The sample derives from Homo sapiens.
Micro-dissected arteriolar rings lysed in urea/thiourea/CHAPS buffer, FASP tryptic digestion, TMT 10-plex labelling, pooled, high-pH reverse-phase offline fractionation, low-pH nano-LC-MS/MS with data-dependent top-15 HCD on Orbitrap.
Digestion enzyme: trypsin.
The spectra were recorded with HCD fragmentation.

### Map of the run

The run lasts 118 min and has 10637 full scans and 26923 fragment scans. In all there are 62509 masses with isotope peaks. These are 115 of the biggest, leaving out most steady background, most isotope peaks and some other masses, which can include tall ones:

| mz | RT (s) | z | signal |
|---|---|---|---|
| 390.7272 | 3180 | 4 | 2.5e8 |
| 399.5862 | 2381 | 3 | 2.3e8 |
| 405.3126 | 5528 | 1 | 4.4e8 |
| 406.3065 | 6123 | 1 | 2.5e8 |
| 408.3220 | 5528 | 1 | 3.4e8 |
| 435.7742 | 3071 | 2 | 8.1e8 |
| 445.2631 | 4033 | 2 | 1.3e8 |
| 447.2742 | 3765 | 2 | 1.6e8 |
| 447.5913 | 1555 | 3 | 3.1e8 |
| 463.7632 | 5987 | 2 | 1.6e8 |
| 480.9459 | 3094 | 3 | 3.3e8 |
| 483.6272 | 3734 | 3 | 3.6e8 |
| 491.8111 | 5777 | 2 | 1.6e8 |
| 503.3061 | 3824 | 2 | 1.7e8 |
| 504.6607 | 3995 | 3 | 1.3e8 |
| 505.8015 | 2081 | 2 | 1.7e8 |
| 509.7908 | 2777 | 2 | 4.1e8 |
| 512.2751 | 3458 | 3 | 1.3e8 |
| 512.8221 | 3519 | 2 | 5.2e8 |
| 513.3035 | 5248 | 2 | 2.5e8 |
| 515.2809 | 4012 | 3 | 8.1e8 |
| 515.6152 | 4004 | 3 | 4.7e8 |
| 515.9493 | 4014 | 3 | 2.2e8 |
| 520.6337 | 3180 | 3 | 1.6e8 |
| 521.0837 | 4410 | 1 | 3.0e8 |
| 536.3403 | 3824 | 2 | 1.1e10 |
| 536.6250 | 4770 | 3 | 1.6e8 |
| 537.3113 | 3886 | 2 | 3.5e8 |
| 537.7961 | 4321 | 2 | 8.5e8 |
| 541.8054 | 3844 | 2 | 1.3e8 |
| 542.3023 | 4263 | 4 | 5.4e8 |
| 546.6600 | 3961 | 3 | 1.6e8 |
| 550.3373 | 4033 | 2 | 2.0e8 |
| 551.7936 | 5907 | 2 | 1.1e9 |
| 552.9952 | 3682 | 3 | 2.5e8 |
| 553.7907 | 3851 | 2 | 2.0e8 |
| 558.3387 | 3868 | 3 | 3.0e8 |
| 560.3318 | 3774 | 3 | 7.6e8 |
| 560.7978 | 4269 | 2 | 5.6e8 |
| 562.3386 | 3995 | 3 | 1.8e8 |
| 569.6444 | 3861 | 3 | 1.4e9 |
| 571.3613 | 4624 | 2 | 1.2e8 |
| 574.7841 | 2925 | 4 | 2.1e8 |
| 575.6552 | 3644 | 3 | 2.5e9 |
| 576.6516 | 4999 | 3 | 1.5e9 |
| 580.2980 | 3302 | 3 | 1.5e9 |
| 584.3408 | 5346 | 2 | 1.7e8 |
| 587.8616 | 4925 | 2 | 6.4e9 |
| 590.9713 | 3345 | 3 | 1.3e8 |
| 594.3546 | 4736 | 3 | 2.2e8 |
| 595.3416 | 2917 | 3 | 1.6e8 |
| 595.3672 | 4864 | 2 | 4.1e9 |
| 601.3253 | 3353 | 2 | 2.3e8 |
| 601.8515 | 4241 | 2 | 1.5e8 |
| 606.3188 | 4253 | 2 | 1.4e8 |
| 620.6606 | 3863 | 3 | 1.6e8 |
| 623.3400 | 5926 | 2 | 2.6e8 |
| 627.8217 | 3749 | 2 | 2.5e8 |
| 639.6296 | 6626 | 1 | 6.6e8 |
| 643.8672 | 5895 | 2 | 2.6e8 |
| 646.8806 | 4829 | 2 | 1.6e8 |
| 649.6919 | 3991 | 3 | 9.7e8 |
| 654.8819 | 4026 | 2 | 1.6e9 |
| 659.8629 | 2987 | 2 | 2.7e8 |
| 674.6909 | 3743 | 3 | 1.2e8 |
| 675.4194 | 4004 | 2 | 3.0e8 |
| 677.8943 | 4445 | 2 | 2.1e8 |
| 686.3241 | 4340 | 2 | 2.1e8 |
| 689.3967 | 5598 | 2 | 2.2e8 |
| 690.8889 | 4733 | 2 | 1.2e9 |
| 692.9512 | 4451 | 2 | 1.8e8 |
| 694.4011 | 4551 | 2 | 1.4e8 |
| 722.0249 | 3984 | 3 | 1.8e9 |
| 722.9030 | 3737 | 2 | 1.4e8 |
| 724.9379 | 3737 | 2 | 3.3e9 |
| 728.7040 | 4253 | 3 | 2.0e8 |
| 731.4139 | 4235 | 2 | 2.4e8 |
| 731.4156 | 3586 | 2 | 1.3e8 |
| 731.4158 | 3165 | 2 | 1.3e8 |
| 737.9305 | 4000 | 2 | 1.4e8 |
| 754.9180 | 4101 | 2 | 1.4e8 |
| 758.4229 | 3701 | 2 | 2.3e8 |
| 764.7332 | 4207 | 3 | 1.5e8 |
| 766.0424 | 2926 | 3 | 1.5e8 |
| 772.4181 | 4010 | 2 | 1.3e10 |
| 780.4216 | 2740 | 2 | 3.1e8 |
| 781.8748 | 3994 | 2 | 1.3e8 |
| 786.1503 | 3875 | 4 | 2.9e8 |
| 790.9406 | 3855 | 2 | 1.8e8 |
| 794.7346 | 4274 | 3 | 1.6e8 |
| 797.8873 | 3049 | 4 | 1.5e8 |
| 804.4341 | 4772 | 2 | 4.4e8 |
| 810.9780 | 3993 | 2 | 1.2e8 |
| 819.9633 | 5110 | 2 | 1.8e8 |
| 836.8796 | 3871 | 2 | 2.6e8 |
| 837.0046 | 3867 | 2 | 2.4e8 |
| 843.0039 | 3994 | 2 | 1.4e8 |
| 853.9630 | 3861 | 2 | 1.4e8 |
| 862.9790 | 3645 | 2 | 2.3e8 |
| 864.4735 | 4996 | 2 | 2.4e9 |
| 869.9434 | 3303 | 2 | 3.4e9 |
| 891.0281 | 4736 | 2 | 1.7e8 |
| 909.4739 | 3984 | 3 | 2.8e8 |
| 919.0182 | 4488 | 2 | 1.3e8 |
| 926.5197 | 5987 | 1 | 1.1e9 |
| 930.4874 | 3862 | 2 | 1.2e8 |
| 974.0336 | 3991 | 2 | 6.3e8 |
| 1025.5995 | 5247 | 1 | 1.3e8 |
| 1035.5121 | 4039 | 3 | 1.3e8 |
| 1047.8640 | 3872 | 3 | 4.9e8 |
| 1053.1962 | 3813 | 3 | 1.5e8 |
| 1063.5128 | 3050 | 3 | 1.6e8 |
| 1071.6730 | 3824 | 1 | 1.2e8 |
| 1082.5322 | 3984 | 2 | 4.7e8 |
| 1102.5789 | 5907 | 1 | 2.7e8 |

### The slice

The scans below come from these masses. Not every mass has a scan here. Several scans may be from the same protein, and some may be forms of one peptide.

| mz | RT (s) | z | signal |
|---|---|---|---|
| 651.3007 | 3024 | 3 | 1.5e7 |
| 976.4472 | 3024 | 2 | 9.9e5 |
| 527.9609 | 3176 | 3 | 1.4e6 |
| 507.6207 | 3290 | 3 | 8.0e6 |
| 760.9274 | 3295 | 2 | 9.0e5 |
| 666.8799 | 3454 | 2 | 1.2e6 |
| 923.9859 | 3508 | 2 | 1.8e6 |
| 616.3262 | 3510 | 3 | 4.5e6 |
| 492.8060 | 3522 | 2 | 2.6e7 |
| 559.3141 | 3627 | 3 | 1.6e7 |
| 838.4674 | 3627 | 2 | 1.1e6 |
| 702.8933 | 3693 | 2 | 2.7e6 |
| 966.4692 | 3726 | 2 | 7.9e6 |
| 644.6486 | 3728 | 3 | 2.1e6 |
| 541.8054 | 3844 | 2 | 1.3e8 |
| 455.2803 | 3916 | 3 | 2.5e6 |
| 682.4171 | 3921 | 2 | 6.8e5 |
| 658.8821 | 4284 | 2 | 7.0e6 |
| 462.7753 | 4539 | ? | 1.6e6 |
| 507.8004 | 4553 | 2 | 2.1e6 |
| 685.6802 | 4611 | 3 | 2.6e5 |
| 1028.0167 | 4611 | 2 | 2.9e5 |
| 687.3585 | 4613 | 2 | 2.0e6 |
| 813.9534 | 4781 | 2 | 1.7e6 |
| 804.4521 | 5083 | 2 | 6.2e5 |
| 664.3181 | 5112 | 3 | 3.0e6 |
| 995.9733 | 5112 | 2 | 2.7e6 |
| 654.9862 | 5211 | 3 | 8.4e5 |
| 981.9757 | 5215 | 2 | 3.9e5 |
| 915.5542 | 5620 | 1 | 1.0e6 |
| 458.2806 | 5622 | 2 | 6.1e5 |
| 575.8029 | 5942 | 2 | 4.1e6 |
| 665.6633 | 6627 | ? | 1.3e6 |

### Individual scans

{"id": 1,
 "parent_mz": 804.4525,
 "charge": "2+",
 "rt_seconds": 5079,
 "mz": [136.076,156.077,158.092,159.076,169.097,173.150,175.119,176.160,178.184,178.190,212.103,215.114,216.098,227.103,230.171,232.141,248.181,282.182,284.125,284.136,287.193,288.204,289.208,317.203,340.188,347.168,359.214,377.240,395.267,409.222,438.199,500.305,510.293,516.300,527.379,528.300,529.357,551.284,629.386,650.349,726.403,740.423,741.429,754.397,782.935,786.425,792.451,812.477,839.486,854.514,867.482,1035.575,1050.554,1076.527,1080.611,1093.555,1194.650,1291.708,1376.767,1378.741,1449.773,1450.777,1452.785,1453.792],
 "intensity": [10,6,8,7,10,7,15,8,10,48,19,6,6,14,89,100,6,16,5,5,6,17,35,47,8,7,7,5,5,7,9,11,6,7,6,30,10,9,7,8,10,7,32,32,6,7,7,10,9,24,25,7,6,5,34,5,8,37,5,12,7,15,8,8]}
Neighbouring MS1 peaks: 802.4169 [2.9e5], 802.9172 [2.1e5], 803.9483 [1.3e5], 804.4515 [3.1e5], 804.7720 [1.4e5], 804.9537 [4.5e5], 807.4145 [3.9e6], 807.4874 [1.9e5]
Identified fragments: 175.119: y1, 232.141: y2, 347.168: y3, 741.429: y7, 854.514: y8, 1080.611: y10, 1194.650: y11, 1291.708: y12, 317.203: b1, 528.300: b3, 754.397: b5, 867.482: b6, 1035.575: b8, 1376.767: b11, 158.092: y1-17, 215.114: y2-17, 510.293: b3-18, 289.208: a1, 500.305: a3, 726.403: a5, 839.486: a6, 169.097: internal PA, 212.103: internal PN, 227.103: internal PE, 282.182: internal IPA, 340.188: internal PEI, 395.267: internal IPAL, 438.199: internal PNPE, 551.284: internal PNPEI, 230.171: tag ion
Call: (+229.16)-SPNPEIPALLDGR, 0.99
From: Fatty acid synthase (FASN, P49327)

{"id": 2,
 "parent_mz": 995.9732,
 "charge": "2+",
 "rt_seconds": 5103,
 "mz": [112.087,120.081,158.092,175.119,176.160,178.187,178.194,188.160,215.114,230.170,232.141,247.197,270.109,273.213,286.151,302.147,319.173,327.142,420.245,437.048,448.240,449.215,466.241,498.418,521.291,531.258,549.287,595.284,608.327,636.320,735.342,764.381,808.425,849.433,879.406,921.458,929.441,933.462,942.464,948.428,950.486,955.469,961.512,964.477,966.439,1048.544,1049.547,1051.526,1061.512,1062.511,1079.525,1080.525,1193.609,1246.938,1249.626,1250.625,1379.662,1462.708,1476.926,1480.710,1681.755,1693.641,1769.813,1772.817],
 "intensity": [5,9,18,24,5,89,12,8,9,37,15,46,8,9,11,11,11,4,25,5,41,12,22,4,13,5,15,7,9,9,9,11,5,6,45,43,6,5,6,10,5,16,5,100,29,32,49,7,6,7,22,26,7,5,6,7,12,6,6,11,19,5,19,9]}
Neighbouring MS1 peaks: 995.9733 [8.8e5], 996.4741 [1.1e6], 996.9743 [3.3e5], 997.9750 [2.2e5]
Identified fragments: 175.119: y1, 232.141: y2, 319.173: y3, 466.241: y4, 595.284: y5, 448.240: b1, 549.287: b2, 636.320: b3, 764.381: b4, 879.406: b5, 966.439: b6, 1079.525: b7, 1249.626: b9, 158.092: y1-17, 215.114: y2-17, 302.147: y3-17, 449.215: y4-17, 735.342: y7-64, 961.512: y9-64, 1048.544: y10-64, 948.428: b6-18, 1061.512: b7-18, 420.245: a1, 521.291: a2, 608.327: a3, 1051.526: a7, 112.087: imm. R-17, 120.081: imm. F, 230.170: tag ion, 1062.511: b7-18 M+1, 1080.525: b7 M+1, 1250.625: b9 M+1
Call: (+229.16)-W(+31.99)TSQDSLLGM(+15.99)EFSGR, 0.90
From: Fatty acid synthase (FASN, P49327)

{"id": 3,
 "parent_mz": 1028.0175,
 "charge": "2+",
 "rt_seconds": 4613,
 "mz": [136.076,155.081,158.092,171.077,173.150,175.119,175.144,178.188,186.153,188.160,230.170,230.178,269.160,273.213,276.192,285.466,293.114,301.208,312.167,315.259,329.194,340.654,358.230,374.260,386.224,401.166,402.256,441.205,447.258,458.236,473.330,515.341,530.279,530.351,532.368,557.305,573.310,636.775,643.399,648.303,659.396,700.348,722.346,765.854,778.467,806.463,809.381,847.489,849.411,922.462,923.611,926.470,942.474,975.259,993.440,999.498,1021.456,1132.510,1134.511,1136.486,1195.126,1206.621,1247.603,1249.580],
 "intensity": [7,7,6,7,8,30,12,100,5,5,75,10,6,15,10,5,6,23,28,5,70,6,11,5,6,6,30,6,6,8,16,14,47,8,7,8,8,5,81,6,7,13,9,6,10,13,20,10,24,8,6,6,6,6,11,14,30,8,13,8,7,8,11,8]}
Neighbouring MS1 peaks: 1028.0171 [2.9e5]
Identified fragments: 175.119: y1, 329.194: y3, 458.236: y4, 557.305: y5, 849.411: y7, 1021.456: y9, 1136.486: y10, 1249.580: y11, 301.208: b1, 402.256: b2, 515.341: b3, 643.399: b4, 806.463: b5, 1206.621: b9, 158.092: y1-17, 312.167: y3-17, 441.205: y4-17, 273.213: a1, 374.260: a2, 778.467: a5, 155.081: internal PG, 293.114: internal YE, 401.166: internal LN(+0.98)GD, 136.076: imm. Y, 230.170: tag ion
Call: (+229.16)-ATLQYLN(+0.98)GDYEVEPGR, 0.99
From: Adenylate cyclase type 6 (ADCY6, O43306)

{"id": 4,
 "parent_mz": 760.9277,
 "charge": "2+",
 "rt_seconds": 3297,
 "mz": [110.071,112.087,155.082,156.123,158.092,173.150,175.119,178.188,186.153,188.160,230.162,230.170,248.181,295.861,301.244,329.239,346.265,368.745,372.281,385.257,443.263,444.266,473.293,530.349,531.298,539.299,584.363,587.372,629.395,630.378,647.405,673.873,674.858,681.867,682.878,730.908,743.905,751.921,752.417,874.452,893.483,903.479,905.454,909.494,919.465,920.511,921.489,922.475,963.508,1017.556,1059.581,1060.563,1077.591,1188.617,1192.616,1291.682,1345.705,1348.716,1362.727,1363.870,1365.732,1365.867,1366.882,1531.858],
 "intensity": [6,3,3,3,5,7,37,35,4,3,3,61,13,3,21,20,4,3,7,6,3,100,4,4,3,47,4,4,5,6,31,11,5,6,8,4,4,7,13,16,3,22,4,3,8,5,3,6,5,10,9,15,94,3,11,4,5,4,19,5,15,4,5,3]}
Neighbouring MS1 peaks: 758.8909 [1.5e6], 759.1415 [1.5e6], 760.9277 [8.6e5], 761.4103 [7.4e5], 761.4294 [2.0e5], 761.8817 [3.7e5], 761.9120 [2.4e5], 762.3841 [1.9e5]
Identified fragments: 175.119: y1, 647.405: y3, 909.494: y5, 1077.591: y7, 539.299: y7^2, 1192.616: y8, 329.239: b1, 444.266: b2, 874.452: b6, 673.873: b8^2, 158.092: y1-17, 629.395: y3-18, 630.378: y3-17, 963.508: y6-17, 1059.581: y7-18, 1060.563: y7-17, 301.244: a1, 751.921: precursor-18^2, 752.417: precursor-17^2, 473.293: internal DK(+229.16), 903.479: internal PAFDK(+229.16)D, 112.087: imm. R-17, 230.170: tag ion
Call: (+229.16)-VDPAFDK(+229.16)DR, 0.95
From: Mitochondrial import inner membrane translocase subunit TIM44 (TIMM44, O43615)

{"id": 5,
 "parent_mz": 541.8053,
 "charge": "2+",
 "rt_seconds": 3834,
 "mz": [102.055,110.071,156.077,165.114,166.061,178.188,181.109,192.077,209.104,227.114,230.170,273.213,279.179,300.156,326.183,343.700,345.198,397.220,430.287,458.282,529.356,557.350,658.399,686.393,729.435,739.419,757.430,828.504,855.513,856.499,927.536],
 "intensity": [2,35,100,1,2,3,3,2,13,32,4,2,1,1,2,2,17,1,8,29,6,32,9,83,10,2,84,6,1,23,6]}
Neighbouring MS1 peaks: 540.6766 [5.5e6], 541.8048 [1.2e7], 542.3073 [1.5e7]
Identified fragments: 156.077: y1, 227.114: y2, 326.183: y3, 397.220: y4, 345.198: b1, 458.282: b2, 557.350: b3, 686.393: b4, 757.430: b5, 856.499: b6, 927.536: b7, 209.104: y2-18, 739.419: b5-18, 430.287: a2, 529.356: a3, 658.399: a4, 729.435: a5, 828.504: a6, 300.156: internal VEA, 102.055: imm. E, 110.071: imm. H, 230.170: tag ion
Call: (+229.16)-DLVEAVAH, 0.99
From: Fatty acid synthase (FASN, P49327)

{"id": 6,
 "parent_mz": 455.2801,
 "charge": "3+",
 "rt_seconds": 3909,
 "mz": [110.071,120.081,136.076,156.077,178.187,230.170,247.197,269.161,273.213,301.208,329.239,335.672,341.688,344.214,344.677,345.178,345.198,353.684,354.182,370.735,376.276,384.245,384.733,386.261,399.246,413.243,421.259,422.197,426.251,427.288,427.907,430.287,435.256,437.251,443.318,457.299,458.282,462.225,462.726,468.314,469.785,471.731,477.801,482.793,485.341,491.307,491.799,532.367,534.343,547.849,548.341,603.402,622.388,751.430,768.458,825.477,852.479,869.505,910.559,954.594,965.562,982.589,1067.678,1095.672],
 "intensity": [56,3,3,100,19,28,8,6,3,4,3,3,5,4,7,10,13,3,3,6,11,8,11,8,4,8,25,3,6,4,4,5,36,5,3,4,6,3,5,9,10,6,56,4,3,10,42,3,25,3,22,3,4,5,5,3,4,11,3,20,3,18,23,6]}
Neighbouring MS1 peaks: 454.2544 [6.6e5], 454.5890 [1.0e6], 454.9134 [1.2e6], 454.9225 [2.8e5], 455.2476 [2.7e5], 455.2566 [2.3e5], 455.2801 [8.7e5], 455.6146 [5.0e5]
Identified fragments: 156.077: y1, 269.161: y2, 329.239: b1, 485.341: b2, 768.458: b5, 384.733: b5^2, 869.505: b6, 435.256: b6^2, 982.589: b7, 491.799: b7^2, 1095.672: b8, 548.341: b8^2, 468.314: b2-17, 622.388: b4-17, 751.430: b5-17, 852.479: b6-17, 426.251: b6-18^2, 965.562: b7-17, 482.793: b7-18^2, 954.594: a7, 1067.678: a8, 110.071: imm. H, 230.170: tag ion
Call: (+229.16)-VRPGETLLIH, 0.99
From: Fatty acid synthase (FASN, P49327)

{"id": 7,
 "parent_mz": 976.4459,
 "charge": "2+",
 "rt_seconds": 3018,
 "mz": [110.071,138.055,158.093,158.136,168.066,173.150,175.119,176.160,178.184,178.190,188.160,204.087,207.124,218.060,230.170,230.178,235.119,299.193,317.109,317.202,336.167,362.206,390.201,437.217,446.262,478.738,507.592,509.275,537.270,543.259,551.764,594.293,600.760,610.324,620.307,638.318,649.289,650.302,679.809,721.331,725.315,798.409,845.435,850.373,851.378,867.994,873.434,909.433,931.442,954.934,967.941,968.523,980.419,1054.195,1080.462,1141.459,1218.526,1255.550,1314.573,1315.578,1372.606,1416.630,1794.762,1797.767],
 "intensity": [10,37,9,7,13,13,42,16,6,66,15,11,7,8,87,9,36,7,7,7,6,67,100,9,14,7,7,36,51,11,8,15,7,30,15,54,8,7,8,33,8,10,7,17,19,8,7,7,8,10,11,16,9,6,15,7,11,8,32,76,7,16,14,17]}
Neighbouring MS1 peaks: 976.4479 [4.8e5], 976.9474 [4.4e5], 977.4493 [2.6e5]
Identified fragments: 175.119: y1, 721.331: y6, 850.373: y7, 1080.462: y9, 1314.573: y11, 390.201: b1, 537.270: b2, 638.318: b3, 551.764: b7^2, 158.093: y1-17, 620.307: b3-18, 362.206: a1, 509.275: a2, 610.324: a3, 967.941: precursor-17^2, 207.124: internal PH-28, 218.060: internal GC(+57.02), 235.119: internal PH, 336.167: internal TPH, 437.217: internal TPHT, 110.071: imm. H, 230.170: tag ion
Call: (+229.16)-C(+57.02)FTPHTEEGC(+57.02)LSER, 0.99
From: Fatty acid synthase (FASN, P49327)

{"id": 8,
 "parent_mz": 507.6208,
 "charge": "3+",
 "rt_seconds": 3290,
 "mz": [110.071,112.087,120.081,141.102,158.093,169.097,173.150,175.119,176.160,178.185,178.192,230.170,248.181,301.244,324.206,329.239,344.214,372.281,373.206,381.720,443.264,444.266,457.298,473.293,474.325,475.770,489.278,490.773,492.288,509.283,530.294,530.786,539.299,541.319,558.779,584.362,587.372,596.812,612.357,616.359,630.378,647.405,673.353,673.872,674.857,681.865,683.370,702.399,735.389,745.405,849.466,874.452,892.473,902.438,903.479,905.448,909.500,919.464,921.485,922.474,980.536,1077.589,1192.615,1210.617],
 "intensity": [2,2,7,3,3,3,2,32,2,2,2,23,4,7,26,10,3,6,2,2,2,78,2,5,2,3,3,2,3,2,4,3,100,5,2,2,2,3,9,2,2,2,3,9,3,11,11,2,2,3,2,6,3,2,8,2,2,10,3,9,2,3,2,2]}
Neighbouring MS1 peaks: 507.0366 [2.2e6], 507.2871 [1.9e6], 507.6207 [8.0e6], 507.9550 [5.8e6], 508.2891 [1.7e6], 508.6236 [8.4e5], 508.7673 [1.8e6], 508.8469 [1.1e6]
The same neutral mass as scan 4, in a different charge state and at about the same time. Recurring here: scan 4's b6, b8^2, y1, y3, y5, y7, y7^2 and y8.
Identified fragments: 175.119: y1, 647.405: y3, 324.206: y3^2, 381.720: y4^2, 909.500: y5, 980.536: y6, 490.773: y6^2, 1077.589: y7, 539.299: y7^2, 1192.615: y8, 596.812: y8^2, 329.239: b1, 444.266: b2, 541.319: b3, 612.357: b4, 874.452: b6, 616.359: b7^2, 673.872: b8^2, 158.093: y1-17, 630.378: y3-17, 745.405: y4-17, 373.206: y4-17^2, 892.473: y5-17, 530.294: y7-18^2, 530.786: y7-17^2, 301.244: a1, 584.362: a4, 141.102: internal PA-28, 169.097: internal PA, 473.293: internal DK(+229.16), 735.389: internal FDK(+229.16)D, 903.479: internal PAFDK(+229.16)D, 112.087: imm. R-17, 120.081: imm. F, 230.170: tag ion
Call: (+229.16)-VDPAFDK(+229.16)DR, 0.99
From: Mitochondrial import inner membrane translocase subunit TIM44 (TIMM44, O43615)

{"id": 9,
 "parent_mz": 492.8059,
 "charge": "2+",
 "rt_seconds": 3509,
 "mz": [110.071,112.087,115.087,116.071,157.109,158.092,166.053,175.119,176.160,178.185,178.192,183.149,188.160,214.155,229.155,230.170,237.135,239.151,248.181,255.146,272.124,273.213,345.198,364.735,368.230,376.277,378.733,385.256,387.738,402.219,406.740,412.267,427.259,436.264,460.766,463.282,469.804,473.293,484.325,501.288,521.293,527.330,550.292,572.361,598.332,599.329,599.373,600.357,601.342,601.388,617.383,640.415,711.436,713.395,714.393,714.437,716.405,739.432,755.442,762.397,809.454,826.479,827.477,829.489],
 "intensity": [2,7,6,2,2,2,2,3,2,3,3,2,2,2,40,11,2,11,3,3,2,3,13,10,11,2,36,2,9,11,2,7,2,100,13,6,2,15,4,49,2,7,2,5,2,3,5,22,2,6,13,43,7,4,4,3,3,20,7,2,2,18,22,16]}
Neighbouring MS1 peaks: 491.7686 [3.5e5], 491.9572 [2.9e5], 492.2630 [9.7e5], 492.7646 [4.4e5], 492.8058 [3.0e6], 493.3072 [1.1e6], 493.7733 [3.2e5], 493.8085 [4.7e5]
Identified fragments: 229.155: y2, 385.256: y3, 484.325: y4, 640.415: y6, 345.198: b1, 402.219: b2, 501.288: b3, 600.357: b4, 378.733: b5^2, 427.259: b6^2, 368.230: y3-17, 739.432: b5-17, 473.293: a3, 572.361: a4, 412.267: internal GVVR, 112.087: imm. R-17, 230.170: tag ion
Call: (+229.16)-DGVVRPL, 0.98
From: Fatty acid synthase (FASN, P49327)

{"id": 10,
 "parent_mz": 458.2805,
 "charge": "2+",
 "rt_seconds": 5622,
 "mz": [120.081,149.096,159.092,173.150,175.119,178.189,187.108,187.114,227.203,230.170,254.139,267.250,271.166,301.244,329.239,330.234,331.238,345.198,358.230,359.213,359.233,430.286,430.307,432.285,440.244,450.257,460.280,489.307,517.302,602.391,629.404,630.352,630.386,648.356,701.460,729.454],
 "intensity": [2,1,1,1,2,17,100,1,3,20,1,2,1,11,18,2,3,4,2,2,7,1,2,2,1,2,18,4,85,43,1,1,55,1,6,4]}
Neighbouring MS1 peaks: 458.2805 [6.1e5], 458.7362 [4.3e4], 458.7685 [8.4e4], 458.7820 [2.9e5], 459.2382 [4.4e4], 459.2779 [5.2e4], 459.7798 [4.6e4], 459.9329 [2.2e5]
Identified fragments: 187.108: y2, 329.239: b1, 460.280: b2, 517.302: b3, 630.386: b4, 729.454: b5, 301.244: a1, 432.285: a2, 489.307: a3, 602.391: a4, 701.460: a5, 230.170: tag ion
Call: (+229.16)-VMGLVPA, 0.90
From: Fatty acid synthase (FASN, P49327)

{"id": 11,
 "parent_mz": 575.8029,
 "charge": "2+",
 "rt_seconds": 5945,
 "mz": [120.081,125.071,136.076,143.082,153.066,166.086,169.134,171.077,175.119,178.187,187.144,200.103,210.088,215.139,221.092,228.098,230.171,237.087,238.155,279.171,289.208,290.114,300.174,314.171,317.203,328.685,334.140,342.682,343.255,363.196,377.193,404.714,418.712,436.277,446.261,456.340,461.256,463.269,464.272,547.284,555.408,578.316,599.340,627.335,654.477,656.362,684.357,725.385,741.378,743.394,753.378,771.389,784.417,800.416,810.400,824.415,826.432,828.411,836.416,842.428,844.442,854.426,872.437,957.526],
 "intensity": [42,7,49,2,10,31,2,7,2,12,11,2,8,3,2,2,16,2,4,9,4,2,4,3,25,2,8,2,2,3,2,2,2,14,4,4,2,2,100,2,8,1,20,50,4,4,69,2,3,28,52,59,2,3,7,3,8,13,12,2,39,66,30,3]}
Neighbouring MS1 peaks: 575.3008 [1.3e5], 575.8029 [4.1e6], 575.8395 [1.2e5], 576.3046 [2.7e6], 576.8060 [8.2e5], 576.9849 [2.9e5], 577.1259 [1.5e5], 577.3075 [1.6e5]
Identified fragments: 166.086: y1, 279.171: y2, 317.203: b1, 464.272: b2, 627.335: b3, 684.357: b4, 771.389: b5, 872.437: b6, 446.261: b2-18, 753.378: b5-18, 854.426: b6-18, 289.208: a1, 436.277: a2, 599.340: a3, 656.362: a4, 743.394: a5, 844.442: a6, 187.144: internal TL-28, 215.139: internal TL, 221.092: internal YG, 120.081: imm. F, 136.076: imm. Y, 230.171: tag ion
Call: (+229.16)-SFYGSTLF, 0.99
From: Fatty acid synthase (FASN, P49327)

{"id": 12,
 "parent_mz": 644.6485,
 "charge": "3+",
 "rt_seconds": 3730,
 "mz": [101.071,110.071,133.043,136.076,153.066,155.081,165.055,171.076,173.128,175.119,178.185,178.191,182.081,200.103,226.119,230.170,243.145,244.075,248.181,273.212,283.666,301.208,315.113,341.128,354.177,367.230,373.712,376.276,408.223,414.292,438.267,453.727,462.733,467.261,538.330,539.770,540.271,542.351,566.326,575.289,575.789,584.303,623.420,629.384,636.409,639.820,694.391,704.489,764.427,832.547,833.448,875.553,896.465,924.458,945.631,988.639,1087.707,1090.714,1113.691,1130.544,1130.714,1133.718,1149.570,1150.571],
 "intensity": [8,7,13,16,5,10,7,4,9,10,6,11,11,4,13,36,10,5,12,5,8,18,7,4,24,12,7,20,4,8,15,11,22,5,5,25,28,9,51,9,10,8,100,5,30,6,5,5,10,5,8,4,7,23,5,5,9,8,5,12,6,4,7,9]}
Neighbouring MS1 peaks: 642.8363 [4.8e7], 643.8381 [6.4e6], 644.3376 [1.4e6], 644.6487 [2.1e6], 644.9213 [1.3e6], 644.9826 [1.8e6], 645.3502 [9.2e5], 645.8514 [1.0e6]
Identified fragments: 182.081: y1, 367.230: b1, 438.267: b2, 566.326: b3, 283.666: b3^2, 764.427: b5, 924.458: b6, 462.733: b6^2, 539.770: b8^2, 1149.570: b9, 575.289: b9^2, 373.712: b5-18^2, 453.727: b6-18^2, 538.330: a3, 896.465: a6, 226.119: internal PGA, 315.113: internal C(+57.02)PG, 354.177: internal PGAQ, 467.261: internal PGAQL, 101.071: imm. Q, 110.071: imm. H, 133.043: imm. C(cam), 136.076: imm. Y, 230.170: tag ion, 540.271: b8^2 M+1, 575.789: b9^2 M+1, 1150.571: b9 M+1
Call: (+229.16)-HAQPTC(+57.02)PGAQLC(+57.02)TVY, 0.99
From: Fatty acid synthase (FASN, P49327)

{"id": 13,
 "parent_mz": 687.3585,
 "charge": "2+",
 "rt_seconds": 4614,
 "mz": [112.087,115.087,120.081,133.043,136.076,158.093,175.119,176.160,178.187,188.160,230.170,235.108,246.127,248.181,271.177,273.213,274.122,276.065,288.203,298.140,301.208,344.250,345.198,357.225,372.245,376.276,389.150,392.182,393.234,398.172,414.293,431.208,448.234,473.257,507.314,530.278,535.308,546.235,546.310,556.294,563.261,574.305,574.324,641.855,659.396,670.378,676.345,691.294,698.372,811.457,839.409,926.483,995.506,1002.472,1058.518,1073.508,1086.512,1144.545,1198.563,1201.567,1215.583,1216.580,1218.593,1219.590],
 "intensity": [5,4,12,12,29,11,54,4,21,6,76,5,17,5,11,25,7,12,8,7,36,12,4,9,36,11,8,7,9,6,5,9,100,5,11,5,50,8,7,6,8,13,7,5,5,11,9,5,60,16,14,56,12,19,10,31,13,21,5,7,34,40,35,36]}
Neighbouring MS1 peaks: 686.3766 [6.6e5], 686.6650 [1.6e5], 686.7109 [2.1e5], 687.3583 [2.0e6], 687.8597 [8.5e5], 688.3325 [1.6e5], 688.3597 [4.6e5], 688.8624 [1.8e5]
Identified fragments: 175.119: y1, 288.203: y2, 448.234: y3, 563.261: y4, 676.345: y5, 839.409: y6, 1002.472: y7, 1073.508: y8, 301.208: b1, 372.245: b2, 535.308: b3, 698.372: b4, 811.457: b5, 926.483: b6, 1086.512: b7, 158.093: y1-17, 271.177: y2-17, 431.208: y3-17, 546.235: y4-17, 273.213: a1, 344.250: a2, 507.314: a3, 670.378: a4, 1058.518: a7, 235.108: internal AY, 246.127: internal C(+57.02)I-28, 274.122: internal C(+57.02)I, 276.065: internal DC(+57.02), 389.150: internal IDC(+57.02), 392.182: internal YID, 398.172: internal AYY, 112.087: imm. R-17, 133.043: imm. C(cam), 136.076: imm. Y, 230.170: tag ion
Call: (+229.16)-AAYYIDC(+57.02)IR, 0.99
From: Fatty acid synthase (FASN, P49327)

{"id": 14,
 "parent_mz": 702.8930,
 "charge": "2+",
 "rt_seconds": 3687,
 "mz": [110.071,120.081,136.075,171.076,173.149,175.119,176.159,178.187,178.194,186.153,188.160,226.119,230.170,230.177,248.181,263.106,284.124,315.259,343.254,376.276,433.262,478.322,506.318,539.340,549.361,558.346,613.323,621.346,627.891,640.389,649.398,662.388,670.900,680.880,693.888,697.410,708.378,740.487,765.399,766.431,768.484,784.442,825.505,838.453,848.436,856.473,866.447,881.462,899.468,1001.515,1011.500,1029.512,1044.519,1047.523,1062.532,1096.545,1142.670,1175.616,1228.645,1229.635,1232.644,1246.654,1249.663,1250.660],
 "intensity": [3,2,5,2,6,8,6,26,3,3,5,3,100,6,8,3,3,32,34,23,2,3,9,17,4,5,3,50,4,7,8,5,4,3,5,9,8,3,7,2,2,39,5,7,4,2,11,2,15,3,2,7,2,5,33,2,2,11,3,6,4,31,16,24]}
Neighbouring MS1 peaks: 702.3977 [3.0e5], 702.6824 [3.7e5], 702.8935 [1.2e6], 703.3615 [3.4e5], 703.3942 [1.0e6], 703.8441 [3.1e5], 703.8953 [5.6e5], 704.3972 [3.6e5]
Identified fragments: 376.276: y1, 539.340: y2, 640.389: y3, 697.410: y4, 784.442: y5, 899.468: y6, 1062.532: y7, 343.254: b1, 506.318: b2, 621.346: b3, 708.378: b4, 765.399: b5, 866.447: b6, 1029.512: b7, 766.431: y5-18, 881.462: y6-18, 1044.519: y7-18, 848.436: b6-18, 1011.500: b7-18, 315.259: a1, 478.322: a2, 838.453: a6, 1001.515: a7, 693.888: precursor-18^2, 136.075: imm. Y, 230.170: tag ion
Call: (+229.16)-IYDSGTYK(+229.16), 0.99
From: Platelet endothelial cell adhesion molecule (PECAM1, P16284)

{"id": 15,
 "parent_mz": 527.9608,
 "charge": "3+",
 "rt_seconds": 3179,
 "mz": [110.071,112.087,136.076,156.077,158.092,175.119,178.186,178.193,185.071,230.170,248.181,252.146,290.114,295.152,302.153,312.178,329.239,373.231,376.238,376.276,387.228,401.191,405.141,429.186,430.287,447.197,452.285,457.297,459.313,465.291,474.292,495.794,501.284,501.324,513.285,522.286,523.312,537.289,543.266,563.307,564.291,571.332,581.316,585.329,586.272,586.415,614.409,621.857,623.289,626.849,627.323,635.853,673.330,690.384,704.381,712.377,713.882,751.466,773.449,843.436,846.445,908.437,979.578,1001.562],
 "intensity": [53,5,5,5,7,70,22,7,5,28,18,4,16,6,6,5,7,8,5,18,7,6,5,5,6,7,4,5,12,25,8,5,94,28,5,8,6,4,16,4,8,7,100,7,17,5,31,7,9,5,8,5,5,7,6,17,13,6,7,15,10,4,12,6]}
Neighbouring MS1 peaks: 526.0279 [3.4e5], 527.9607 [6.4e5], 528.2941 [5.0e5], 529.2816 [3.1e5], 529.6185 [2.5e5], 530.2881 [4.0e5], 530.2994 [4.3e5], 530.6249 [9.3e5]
Identified fragments: 175.119: y1, 312.178: y2, 581.316: y5, 627.323: y11^2, 329.239: b1, 430.287: b2, 501.324: b3, 614.409: b4, 751.466: b5, 376.238: b5^2, 1001.562: b7, 501.284: b7^2, 585.329: b9^2, 635.853: b10^2, 704.381: b11^2, 158.092: y1-17, 295.152: y2-17, 563.307: y5-18, 564.291: y5-17, 626.849: b10-18^2, 586.415: a4, 522.286: precursor-17^3, 110.071: imm. H, 112.087: imm. R-17, 230.170: tag ion
Call: (+229.16)-VTAIHIDPATHR and a sodium ion in place of a proton (+21.982 Da), position not fixed by the fragments, 0.90
From: Fatty acid synthase (FASN, P49327)

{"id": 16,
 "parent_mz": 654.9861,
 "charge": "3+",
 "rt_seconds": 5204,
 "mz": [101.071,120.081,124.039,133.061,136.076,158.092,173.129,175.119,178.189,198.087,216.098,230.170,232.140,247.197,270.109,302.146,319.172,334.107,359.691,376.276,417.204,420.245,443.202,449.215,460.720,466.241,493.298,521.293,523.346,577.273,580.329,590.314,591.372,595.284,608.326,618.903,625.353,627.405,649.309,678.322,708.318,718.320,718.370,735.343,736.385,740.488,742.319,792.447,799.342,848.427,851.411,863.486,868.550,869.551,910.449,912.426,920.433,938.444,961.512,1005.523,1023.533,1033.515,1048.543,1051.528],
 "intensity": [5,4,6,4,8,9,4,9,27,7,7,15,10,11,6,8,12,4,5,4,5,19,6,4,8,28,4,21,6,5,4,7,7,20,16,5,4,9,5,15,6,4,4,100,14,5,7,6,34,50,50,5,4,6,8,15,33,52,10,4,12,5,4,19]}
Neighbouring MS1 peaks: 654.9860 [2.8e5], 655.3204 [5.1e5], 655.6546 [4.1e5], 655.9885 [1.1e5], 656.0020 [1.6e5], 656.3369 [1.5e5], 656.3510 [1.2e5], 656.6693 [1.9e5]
Compared with scan 2, this peptide measures about 28.00 Da lighter. Shared peaks include that scan's y1, y2, y3, y4 and y5. Shifted by that mass: that scan's b1 to 420.245, b2 to 521.293, b3 to 608.326, b4 to 736.385, b5 to 851.411.
Identified fragments: 175.119: y1, 232.140: y2, 319.172: y3, 466.241: y4, 595.284: y5, 742.319: y6, 799.342: y7, 912.426: y8, 678.322: y12^2, 420.245: b1, 521.293: b2, 608.326: b3, 736.385: b4, 851.411: b5, 938.444: b6, 1051.528: b7, 158.092: y1-17, 302.146: y3-17, 449.215: y4-17, 577.273: y5-18, 735.343: y7-64, 848.427: y8-64, 961.512: y9-64, 1048.543: y10-64, 590.314: b3-18, 718.370: b4-18, 920.433: b6-18, 1033.515: b7-18, 493.298: a2, 580.329: a3, 910.449: a6, 1023.533: a7, 649.309: precursor-17^3, 198.087: internal SQ-18, 216.098: internal SQ, 334.107: internal GM(+15.99)E, 101.071: imm. Q, 120.081: imm. F, 230.170: tag ion
Call: (+229.16)-W(+3.99)TSQDSLLGM(+15.99)EFSGR, 0.90
From: Fatty acid synthase (FASN, P49327)

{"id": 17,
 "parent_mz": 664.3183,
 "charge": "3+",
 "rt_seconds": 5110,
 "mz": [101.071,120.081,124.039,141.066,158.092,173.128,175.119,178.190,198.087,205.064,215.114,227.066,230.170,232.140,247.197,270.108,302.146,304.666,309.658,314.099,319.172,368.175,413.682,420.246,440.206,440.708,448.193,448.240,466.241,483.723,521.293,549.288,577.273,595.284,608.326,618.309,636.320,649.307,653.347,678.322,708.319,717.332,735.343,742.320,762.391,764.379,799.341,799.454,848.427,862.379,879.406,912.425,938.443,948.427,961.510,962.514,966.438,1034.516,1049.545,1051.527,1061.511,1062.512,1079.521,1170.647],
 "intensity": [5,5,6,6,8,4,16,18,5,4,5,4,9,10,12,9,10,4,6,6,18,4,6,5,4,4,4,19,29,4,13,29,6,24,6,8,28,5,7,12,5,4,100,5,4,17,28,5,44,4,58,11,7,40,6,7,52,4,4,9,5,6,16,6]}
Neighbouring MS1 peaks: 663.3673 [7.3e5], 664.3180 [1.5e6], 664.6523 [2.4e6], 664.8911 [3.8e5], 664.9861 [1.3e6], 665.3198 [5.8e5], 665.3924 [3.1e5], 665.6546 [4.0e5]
The same neutral mass as scan 2, in a different charge state and at about the same time. Shared peaks include scan 2's b5, b6, b7, y1, y2, y3, y4 and y5.
Identified fragments: 175.119: y1, 232.140: y2, 319.172: y3, 466.241: y4, 595.284: y5, 742.320: y6, 799.341: y7, 912.425: y8, 678.322: y12^2, 448.240: b1, 549.288: b2, 636.320: b3, 764.379: b4, 879.406: b5, 966.438: b6, 1079.521: b7, 158.092: y1-17, 215.114: y2-17, 302.146: y3-17, 577.273: y5-18, 735.343: y7-64, 848.427: y8-64, 961.510: y9-64, 618.309: b3-18, 862.379: b5-17, 948.427: b6-18, 1061.511: b7-18, 420.246: a1, 521.293: a2, 608.326: a3, 938.443: a6, 1051.527: a7, 205.064: internal GM(+15.99), 101.071: imm. Q, 120.081: imm. F, 230.170: tag ion, 962.514: y9-64 M+1, 1062.512: b7-18 M+1
Call: (+229.16)-W(+31.99)TSQDSLLGM(+15.99)EFSGR, 0.90
From: Fatty acid synthase (FASN, P49327)

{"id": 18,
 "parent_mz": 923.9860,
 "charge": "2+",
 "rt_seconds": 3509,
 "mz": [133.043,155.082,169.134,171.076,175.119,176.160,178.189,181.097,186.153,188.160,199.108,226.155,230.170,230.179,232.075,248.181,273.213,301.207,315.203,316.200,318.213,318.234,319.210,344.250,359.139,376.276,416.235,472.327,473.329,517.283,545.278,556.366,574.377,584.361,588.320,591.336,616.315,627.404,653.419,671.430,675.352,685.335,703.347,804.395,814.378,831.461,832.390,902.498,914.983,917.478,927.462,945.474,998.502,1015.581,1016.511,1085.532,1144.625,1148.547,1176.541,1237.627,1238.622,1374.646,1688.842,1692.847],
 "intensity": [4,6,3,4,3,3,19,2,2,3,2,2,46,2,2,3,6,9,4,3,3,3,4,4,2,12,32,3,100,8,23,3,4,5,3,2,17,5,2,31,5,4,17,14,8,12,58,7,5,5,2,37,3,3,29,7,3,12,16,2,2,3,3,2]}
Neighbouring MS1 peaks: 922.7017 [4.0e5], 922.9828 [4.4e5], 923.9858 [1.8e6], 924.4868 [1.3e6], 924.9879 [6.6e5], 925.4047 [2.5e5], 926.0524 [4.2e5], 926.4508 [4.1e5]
Identified fragments: 376.276: y1, 473.329: y2, 574.377: y3, 671.430: y4, 831.461: y5, 902.498: y6, 1015.581: y7, 1144.625: y8, 301.207: b1, 416.235: b2, 545.278: b3, 616.315: b4, 703.347: b5, 832.390: b6, 945.474: b7, 1016.511: b8, 1176.541: b9, 1374.646: b11, 556.366: y3-18, 653.419: y4-18, 685.335: b5-18, 814.378: b6-18, 927.462: b7-18, 998.502: b8-18, 273.213: a1, 517.283: a3, 588.320: a4, 675.352: a5, 804.395: a6, 917.478: a7, 1148.547: a9, 914.983: precursor-18^2, 181.097: internal PT-18, 199.108: internal PT, 232.075: internal AC(+57.02), 359.139: internal C(+57.02)PT, 133.043: imm. C(cam), 230.170: tag ion
Call: (+229.16)-ADEASELAC(+57.02)PTPK(+229.16), 0.99
From: Fatty acid synthase (FASN, P49327)

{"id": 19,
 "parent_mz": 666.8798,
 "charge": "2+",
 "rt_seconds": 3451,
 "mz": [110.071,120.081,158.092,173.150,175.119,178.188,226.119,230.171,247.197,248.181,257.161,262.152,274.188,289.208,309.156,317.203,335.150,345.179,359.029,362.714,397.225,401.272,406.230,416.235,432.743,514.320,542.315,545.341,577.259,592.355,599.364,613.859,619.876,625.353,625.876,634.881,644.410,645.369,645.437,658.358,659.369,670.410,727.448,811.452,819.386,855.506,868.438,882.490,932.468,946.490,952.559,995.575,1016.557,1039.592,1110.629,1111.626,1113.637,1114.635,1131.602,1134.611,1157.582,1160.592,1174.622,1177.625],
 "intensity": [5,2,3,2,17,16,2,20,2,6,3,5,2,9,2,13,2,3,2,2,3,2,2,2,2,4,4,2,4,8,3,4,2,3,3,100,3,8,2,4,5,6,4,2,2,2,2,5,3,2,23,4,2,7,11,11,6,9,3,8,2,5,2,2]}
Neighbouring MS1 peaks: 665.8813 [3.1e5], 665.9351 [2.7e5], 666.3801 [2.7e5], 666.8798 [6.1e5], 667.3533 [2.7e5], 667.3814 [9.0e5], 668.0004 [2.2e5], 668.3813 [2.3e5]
Identified fragments: 175.119: y1, 274.188: y2, 545.341: y5, 644.410: y6, 1016.557: y9, 317.203: b1, 542.315: b3, 946.490: b7, 158.092: y1-17, 257.161: y2-17, 727.448: y7-64, 855.506: y8-64, 952.559: y9-64, 625.353: b4-64, 811.452: b6-64, 882.490: b7-64, 995.575: b8-64, 289.208: a1, 514.320: a3, 634.881: precursor-64^2, 230.171: tag ion
Call: (+229.16)-SPQM(+15.99)VSAIVR, 0.99
From: Catenin beta-1 (CTNNB1, P35222)

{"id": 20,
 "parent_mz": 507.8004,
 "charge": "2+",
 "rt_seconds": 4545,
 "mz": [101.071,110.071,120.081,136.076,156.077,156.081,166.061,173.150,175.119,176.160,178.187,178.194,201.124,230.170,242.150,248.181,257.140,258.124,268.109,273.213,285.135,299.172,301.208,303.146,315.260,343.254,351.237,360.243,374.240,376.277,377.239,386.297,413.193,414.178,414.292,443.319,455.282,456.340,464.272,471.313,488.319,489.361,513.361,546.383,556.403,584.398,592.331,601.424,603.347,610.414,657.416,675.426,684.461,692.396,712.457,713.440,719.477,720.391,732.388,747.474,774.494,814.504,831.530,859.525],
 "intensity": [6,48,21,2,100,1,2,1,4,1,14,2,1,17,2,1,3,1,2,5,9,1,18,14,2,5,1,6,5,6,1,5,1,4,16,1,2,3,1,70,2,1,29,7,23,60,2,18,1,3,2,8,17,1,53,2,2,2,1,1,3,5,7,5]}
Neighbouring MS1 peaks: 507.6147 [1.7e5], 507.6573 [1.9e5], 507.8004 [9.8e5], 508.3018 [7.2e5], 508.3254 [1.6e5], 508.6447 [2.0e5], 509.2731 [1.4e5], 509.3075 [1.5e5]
Identified fragments: 156.077: y1, 303.146: y2, 301.208: b1, 414.292: b2, 471.313: b3, 584.398: b4, 712.457: b5, 859.525: b6, 285.135: y2-18, 413.193: y3-18, 414.178: y3-17, 273.213: a1, 386.297: a2, 443.319: a3, 556.403: a4, 684.461: a5, 831.530: a6, 242.150: internal LQ, 299.172: internal GLQ, 101.071: imm. Q, 110.071: imm. H, 120.081: imm. F, 230.170: tag ion
Call: (+229.16)-ALGLQFH, 0.98
From: Mitochondrial import inner membrane translocase subunit TIM44 (TIMM44, O43615)

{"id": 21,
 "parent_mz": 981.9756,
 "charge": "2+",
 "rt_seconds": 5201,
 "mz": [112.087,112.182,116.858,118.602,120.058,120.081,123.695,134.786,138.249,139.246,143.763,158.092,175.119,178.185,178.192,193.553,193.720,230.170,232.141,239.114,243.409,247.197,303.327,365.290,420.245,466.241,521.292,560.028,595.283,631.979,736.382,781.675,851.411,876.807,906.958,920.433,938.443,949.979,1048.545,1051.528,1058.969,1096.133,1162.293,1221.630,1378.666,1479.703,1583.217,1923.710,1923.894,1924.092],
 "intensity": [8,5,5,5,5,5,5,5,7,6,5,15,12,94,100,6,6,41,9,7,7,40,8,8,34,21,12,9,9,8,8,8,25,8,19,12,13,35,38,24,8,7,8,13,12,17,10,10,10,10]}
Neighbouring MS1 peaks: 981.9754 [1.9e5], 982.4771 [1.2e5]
The same neutral mass as scan 16, in a different charge state and at about the same time. Recurring here: that scan's b4, b5, b6, b7, y1, y2, y4 and y5.
Identified fragments: 175.119: y1, 232.141: y2, 466.241: y4, 595.283: y5, 420.245: b1, 521.292: b2, 736.382: b4, 851.411: b5, 938.443: b6, 1051.528: b7, 1221.630: b9, 158.092: y1-17, 1048.545: y10-64, 1378.666: y13-64, 920.433: b6-18, 1479.703: b11-18, 949.979: precursor-64^2, 112.087: imm. R-17, 120.081: imm. F, 230.170: tag ion
Call: (+229.16)-W(+3.99)TSQDSLLGM(+15.99)EFSGR, 0.90
From: Fatty acid synthase (FASN, P49327)

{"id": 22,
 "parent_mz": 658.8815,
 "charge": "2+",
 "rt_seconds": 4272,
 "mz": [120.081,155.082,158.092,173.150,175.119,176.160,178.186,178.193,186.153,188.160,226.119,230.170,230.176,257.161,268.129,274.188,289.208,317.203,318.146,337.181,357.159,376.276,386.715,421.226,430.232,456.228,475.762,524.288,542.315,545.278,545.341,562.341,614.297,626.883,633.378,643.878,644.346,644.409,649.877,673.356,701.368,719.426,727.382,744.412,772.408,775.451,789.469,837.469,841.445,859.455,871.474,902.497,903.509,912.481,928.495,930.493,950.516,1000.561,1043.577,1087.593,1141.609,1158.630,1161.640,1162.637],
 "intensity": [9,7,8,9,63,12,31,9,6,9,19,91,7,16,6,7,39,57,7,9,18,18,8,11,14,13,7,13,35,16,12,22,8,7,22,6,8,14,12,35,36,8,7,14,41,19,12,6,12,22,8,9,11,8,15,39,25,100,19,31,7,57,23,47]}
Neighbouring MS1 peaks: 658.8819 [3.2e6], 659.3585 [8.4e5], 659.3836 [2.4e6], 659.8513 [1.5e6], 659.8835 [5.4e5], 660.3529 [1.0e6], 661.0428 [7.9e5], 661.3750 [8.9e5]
Compared with scan 19, the neutral mass is about 16.00 Da lighter. Shared peaks include scan 19's b1, b3, y1, y2, y5 and y6. Moved by the same mass: that scan's b7 to 930.493, y9 to 1000.561.
Identified fragments: 175.119: y1, 274.188: y2, 545.341: y5, 644.409: y6, 775.451: y7, 903.509: y8, 1000.561: y9, 317.203: b1, 542.315: b3, 673.356: b4, 859.455: b6, 930.493: b7, 1043.577: b8, 158.092: y1-17, 257.161: y2-17, 841.445: b6-18, 912.481: b7-18, 289.208: a1, 902.497: a7, 649.877: precursor-18^2, 226.119: internal PQ, 357.159: internal PQM, 456.228: internal PQMV, 614.297: internal PQMVSA, 230.170: tag ion
Call: (+229.16)-SPQMVSAIVR, 0.99
From: Catenin beta-1 (CTNNB1, P35222)

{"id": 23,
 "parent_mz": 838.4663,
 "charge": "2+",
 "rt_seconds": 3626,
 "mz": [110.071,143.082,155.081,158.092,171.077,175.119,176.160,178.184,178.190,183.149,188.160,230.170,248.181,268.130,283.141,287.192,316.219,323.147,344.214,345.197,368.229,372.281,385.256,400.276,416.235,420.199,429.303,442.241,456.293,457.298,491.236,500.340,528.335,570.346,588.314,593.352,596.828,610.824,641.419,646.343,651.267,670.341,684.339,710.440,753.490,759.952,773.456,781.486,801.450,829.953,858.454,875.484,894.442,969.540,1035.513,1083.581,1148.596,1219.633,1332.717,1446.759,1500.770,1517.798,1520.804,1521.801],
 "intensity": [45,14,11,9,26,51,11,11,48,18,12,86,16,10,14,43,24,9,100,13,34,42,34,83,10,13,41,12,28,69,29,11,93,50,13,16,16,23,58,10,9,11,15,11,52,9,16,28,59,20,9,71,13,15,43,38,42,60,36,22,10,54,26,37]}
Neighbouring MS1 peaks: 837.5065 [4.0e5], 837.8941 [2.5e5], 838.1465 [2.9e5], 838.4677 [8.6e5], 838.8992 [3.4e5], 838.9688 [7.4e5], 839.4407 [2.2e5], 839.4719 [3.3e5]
Identified fragments: 175.119: y1, 385.256: y3, 456.293: y4, 593.352: y5, 875.484: y8, 1035.513: y9, 1148.596: y10, 1219.633: y11, 1332.717: y12, 344.214: b1, 457.298: b2, 528.335: b3, 641.419: b4, 801.450: b5, 969.540: b7, 1083.581: b8, 610.824: b9^2, 646.343: b10^2, 158.092: y1-17, 368.229: y3-17, 858.454: y8-17, 316.219: a1, 429.303: a2, 500.340: a3, 773.456: a5, 829.953: precursor-17^2, 283.141: internal PAN, 323.147: internal ANH, 420.199: internal PANH, 491.236: internal PANHA, 110.071: imm. H, 230.170: tag ion
Call: (+229.16)-NLALC(+57.02)PANHAPLR, 0.99
From: Catenin beta-1 (CTNNB1, P35222)

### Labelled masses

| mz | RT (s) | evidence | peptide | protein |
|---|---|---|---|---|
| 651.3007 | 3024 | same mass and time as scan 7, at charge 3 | (+229.16)-C(+57.02)FTPHTEEGC(+57.02)LSER | FASN |
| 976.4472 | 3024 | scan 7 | (+229.16)-C(+57.02)FTPHTEEGC(+57.02)LSER | FASN |
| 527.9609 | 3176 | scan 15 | (+229.16)-VTAIHIDPATHR with a sodium ion in place of a proton (+21.982 Da) (unlocalised) | FASN |
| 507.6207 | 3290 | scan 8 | (+229.16)-VDPAFDK(+229.16)DR | TIMM44 |
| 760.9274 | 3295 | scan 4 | (+229.16)-VDPAFDK(+229.16)DR | TIMM44 |
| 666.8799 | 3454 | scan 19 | (+229.16)-SPQM(+15.99)VSAIVR | CTNNB1 |
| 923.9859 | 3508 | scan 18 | (+229.16)-ADEASELAC(+57.02)PTPK(+229.16) | FASN |
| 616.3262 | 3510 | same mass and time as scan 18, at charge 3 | (+229.16)-ADEASELAC(+57.02)PTPK(+229.16) | FASN |
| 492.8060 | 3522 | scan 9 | (+229.16)-DGVVRPL | FASN |
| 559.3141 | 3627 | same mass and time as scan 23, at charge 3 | (+229.16)-NLALC(+57.02)PANHAPLR | CTNNB1 |
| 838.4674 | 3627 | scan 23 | (+229.16)-NLALC(+57.02)PANHAPLR | CTNNB1 |
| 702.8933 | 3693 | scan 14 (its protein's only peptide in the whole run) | (+229.16)-IYDSGTYK(+229.16) | PECAM1 (rests on one peptide) |
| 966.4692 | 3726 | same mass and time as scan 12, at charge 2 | (+229.16)-HAQPTC(+57.02)PGAQLC(+57.02)TVY | FASN |
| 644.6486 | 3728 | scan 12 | (+229.16)-HAQPTC(+57.02)PGAQLC(+57.02)TVY | FASN |
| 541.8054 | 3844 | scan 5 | (+229.16)-DLVEAVAH | FASN |
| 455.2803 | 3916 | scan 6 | (+229.16)-VRPGETLLIH | FASN |
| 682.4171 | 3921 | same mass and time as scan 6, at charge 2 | (+229.16)-VRPGETLLIH | FASN |
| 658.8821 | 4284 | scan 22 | (+229.16)-SPQMVSAIVR | CTNNB1 |
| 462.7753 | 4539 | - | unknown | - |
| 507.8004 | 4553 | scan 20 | (+229.16)-ALGLQFH | TIMM44 |
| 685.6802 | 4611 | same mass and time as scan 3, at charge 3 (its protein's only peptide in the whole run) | (+229.16)-ATLQYLN(+0.98)GDYEVEPGR | ADCY6 (rests on one peptide) |
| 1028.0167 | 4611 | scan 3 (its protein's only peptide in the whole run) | (+229.16)-ATLQYLN(+0.98)GDYEVEPGR | ADCY6 (rests on one peptide) |
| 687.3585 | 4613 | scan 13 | (+229.16)-AAYYIDC(+57.02)IR | FASN |
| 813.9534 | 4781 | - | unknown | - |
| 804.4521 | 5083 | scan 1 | (+229.16)-SPNPEIPALLDGR | FASN |
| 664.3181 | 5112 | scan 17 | (+229.16)-W(+31.99)TSQDSLLGM(+15.99)EFSGR | FASN |
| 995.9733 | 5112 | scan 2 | (+229.16)-W(+31.99)TSQDSLLGM(+15.99)EFSGR | FASN |
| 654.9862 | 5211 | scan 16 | (+229.16)-W(+3.99)TSQDSLLGM(+15.99)EFSGR | FASN |
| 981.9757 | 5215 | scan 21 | (+229.16)-W(+3.99)TSQDSLLGM(+15.99)EFSGR | FASN |
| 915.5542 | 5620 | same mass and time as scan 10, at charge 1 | (+229.16)-VMGLVPA | FASN |
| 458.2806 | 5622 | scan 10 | (+229.16)-VMGLVPA | FASN |
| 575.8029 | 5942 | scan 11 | (+229.16)-SFYGSTLF | FASN |
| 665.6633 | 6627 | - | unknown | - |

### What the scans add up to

- Scans 1, 2, 5, 6, 7, 9, 10, 11, 12, 13, 15, 16, 17, 18 and 21: 12 peptides of Fatty acid synthase (FASN, P49327). These scans cover residues 361-373, 1052-1063, 1118-1131, 1394-1401, 1553-1567, 1592-1606, 1613-1619, 1665-1674, 1820-1826, 2126-2133, 2194-2206 and 2286-2294 of its 2511 residues.
- Scans 4, 8 and 20: 2 peptides of Mitochondrial import inner membrane translocase subunit TIM44 (TIMM44, O43615). These scans cover residues 306-314 and 360-366 of its 452 residues.
- Scans 19, 22 and 23: 2 peptides of Catenin beta-1 (CTNNB1, P35222). These scans cover residues 191-200 and 516-528 of its 781 residues.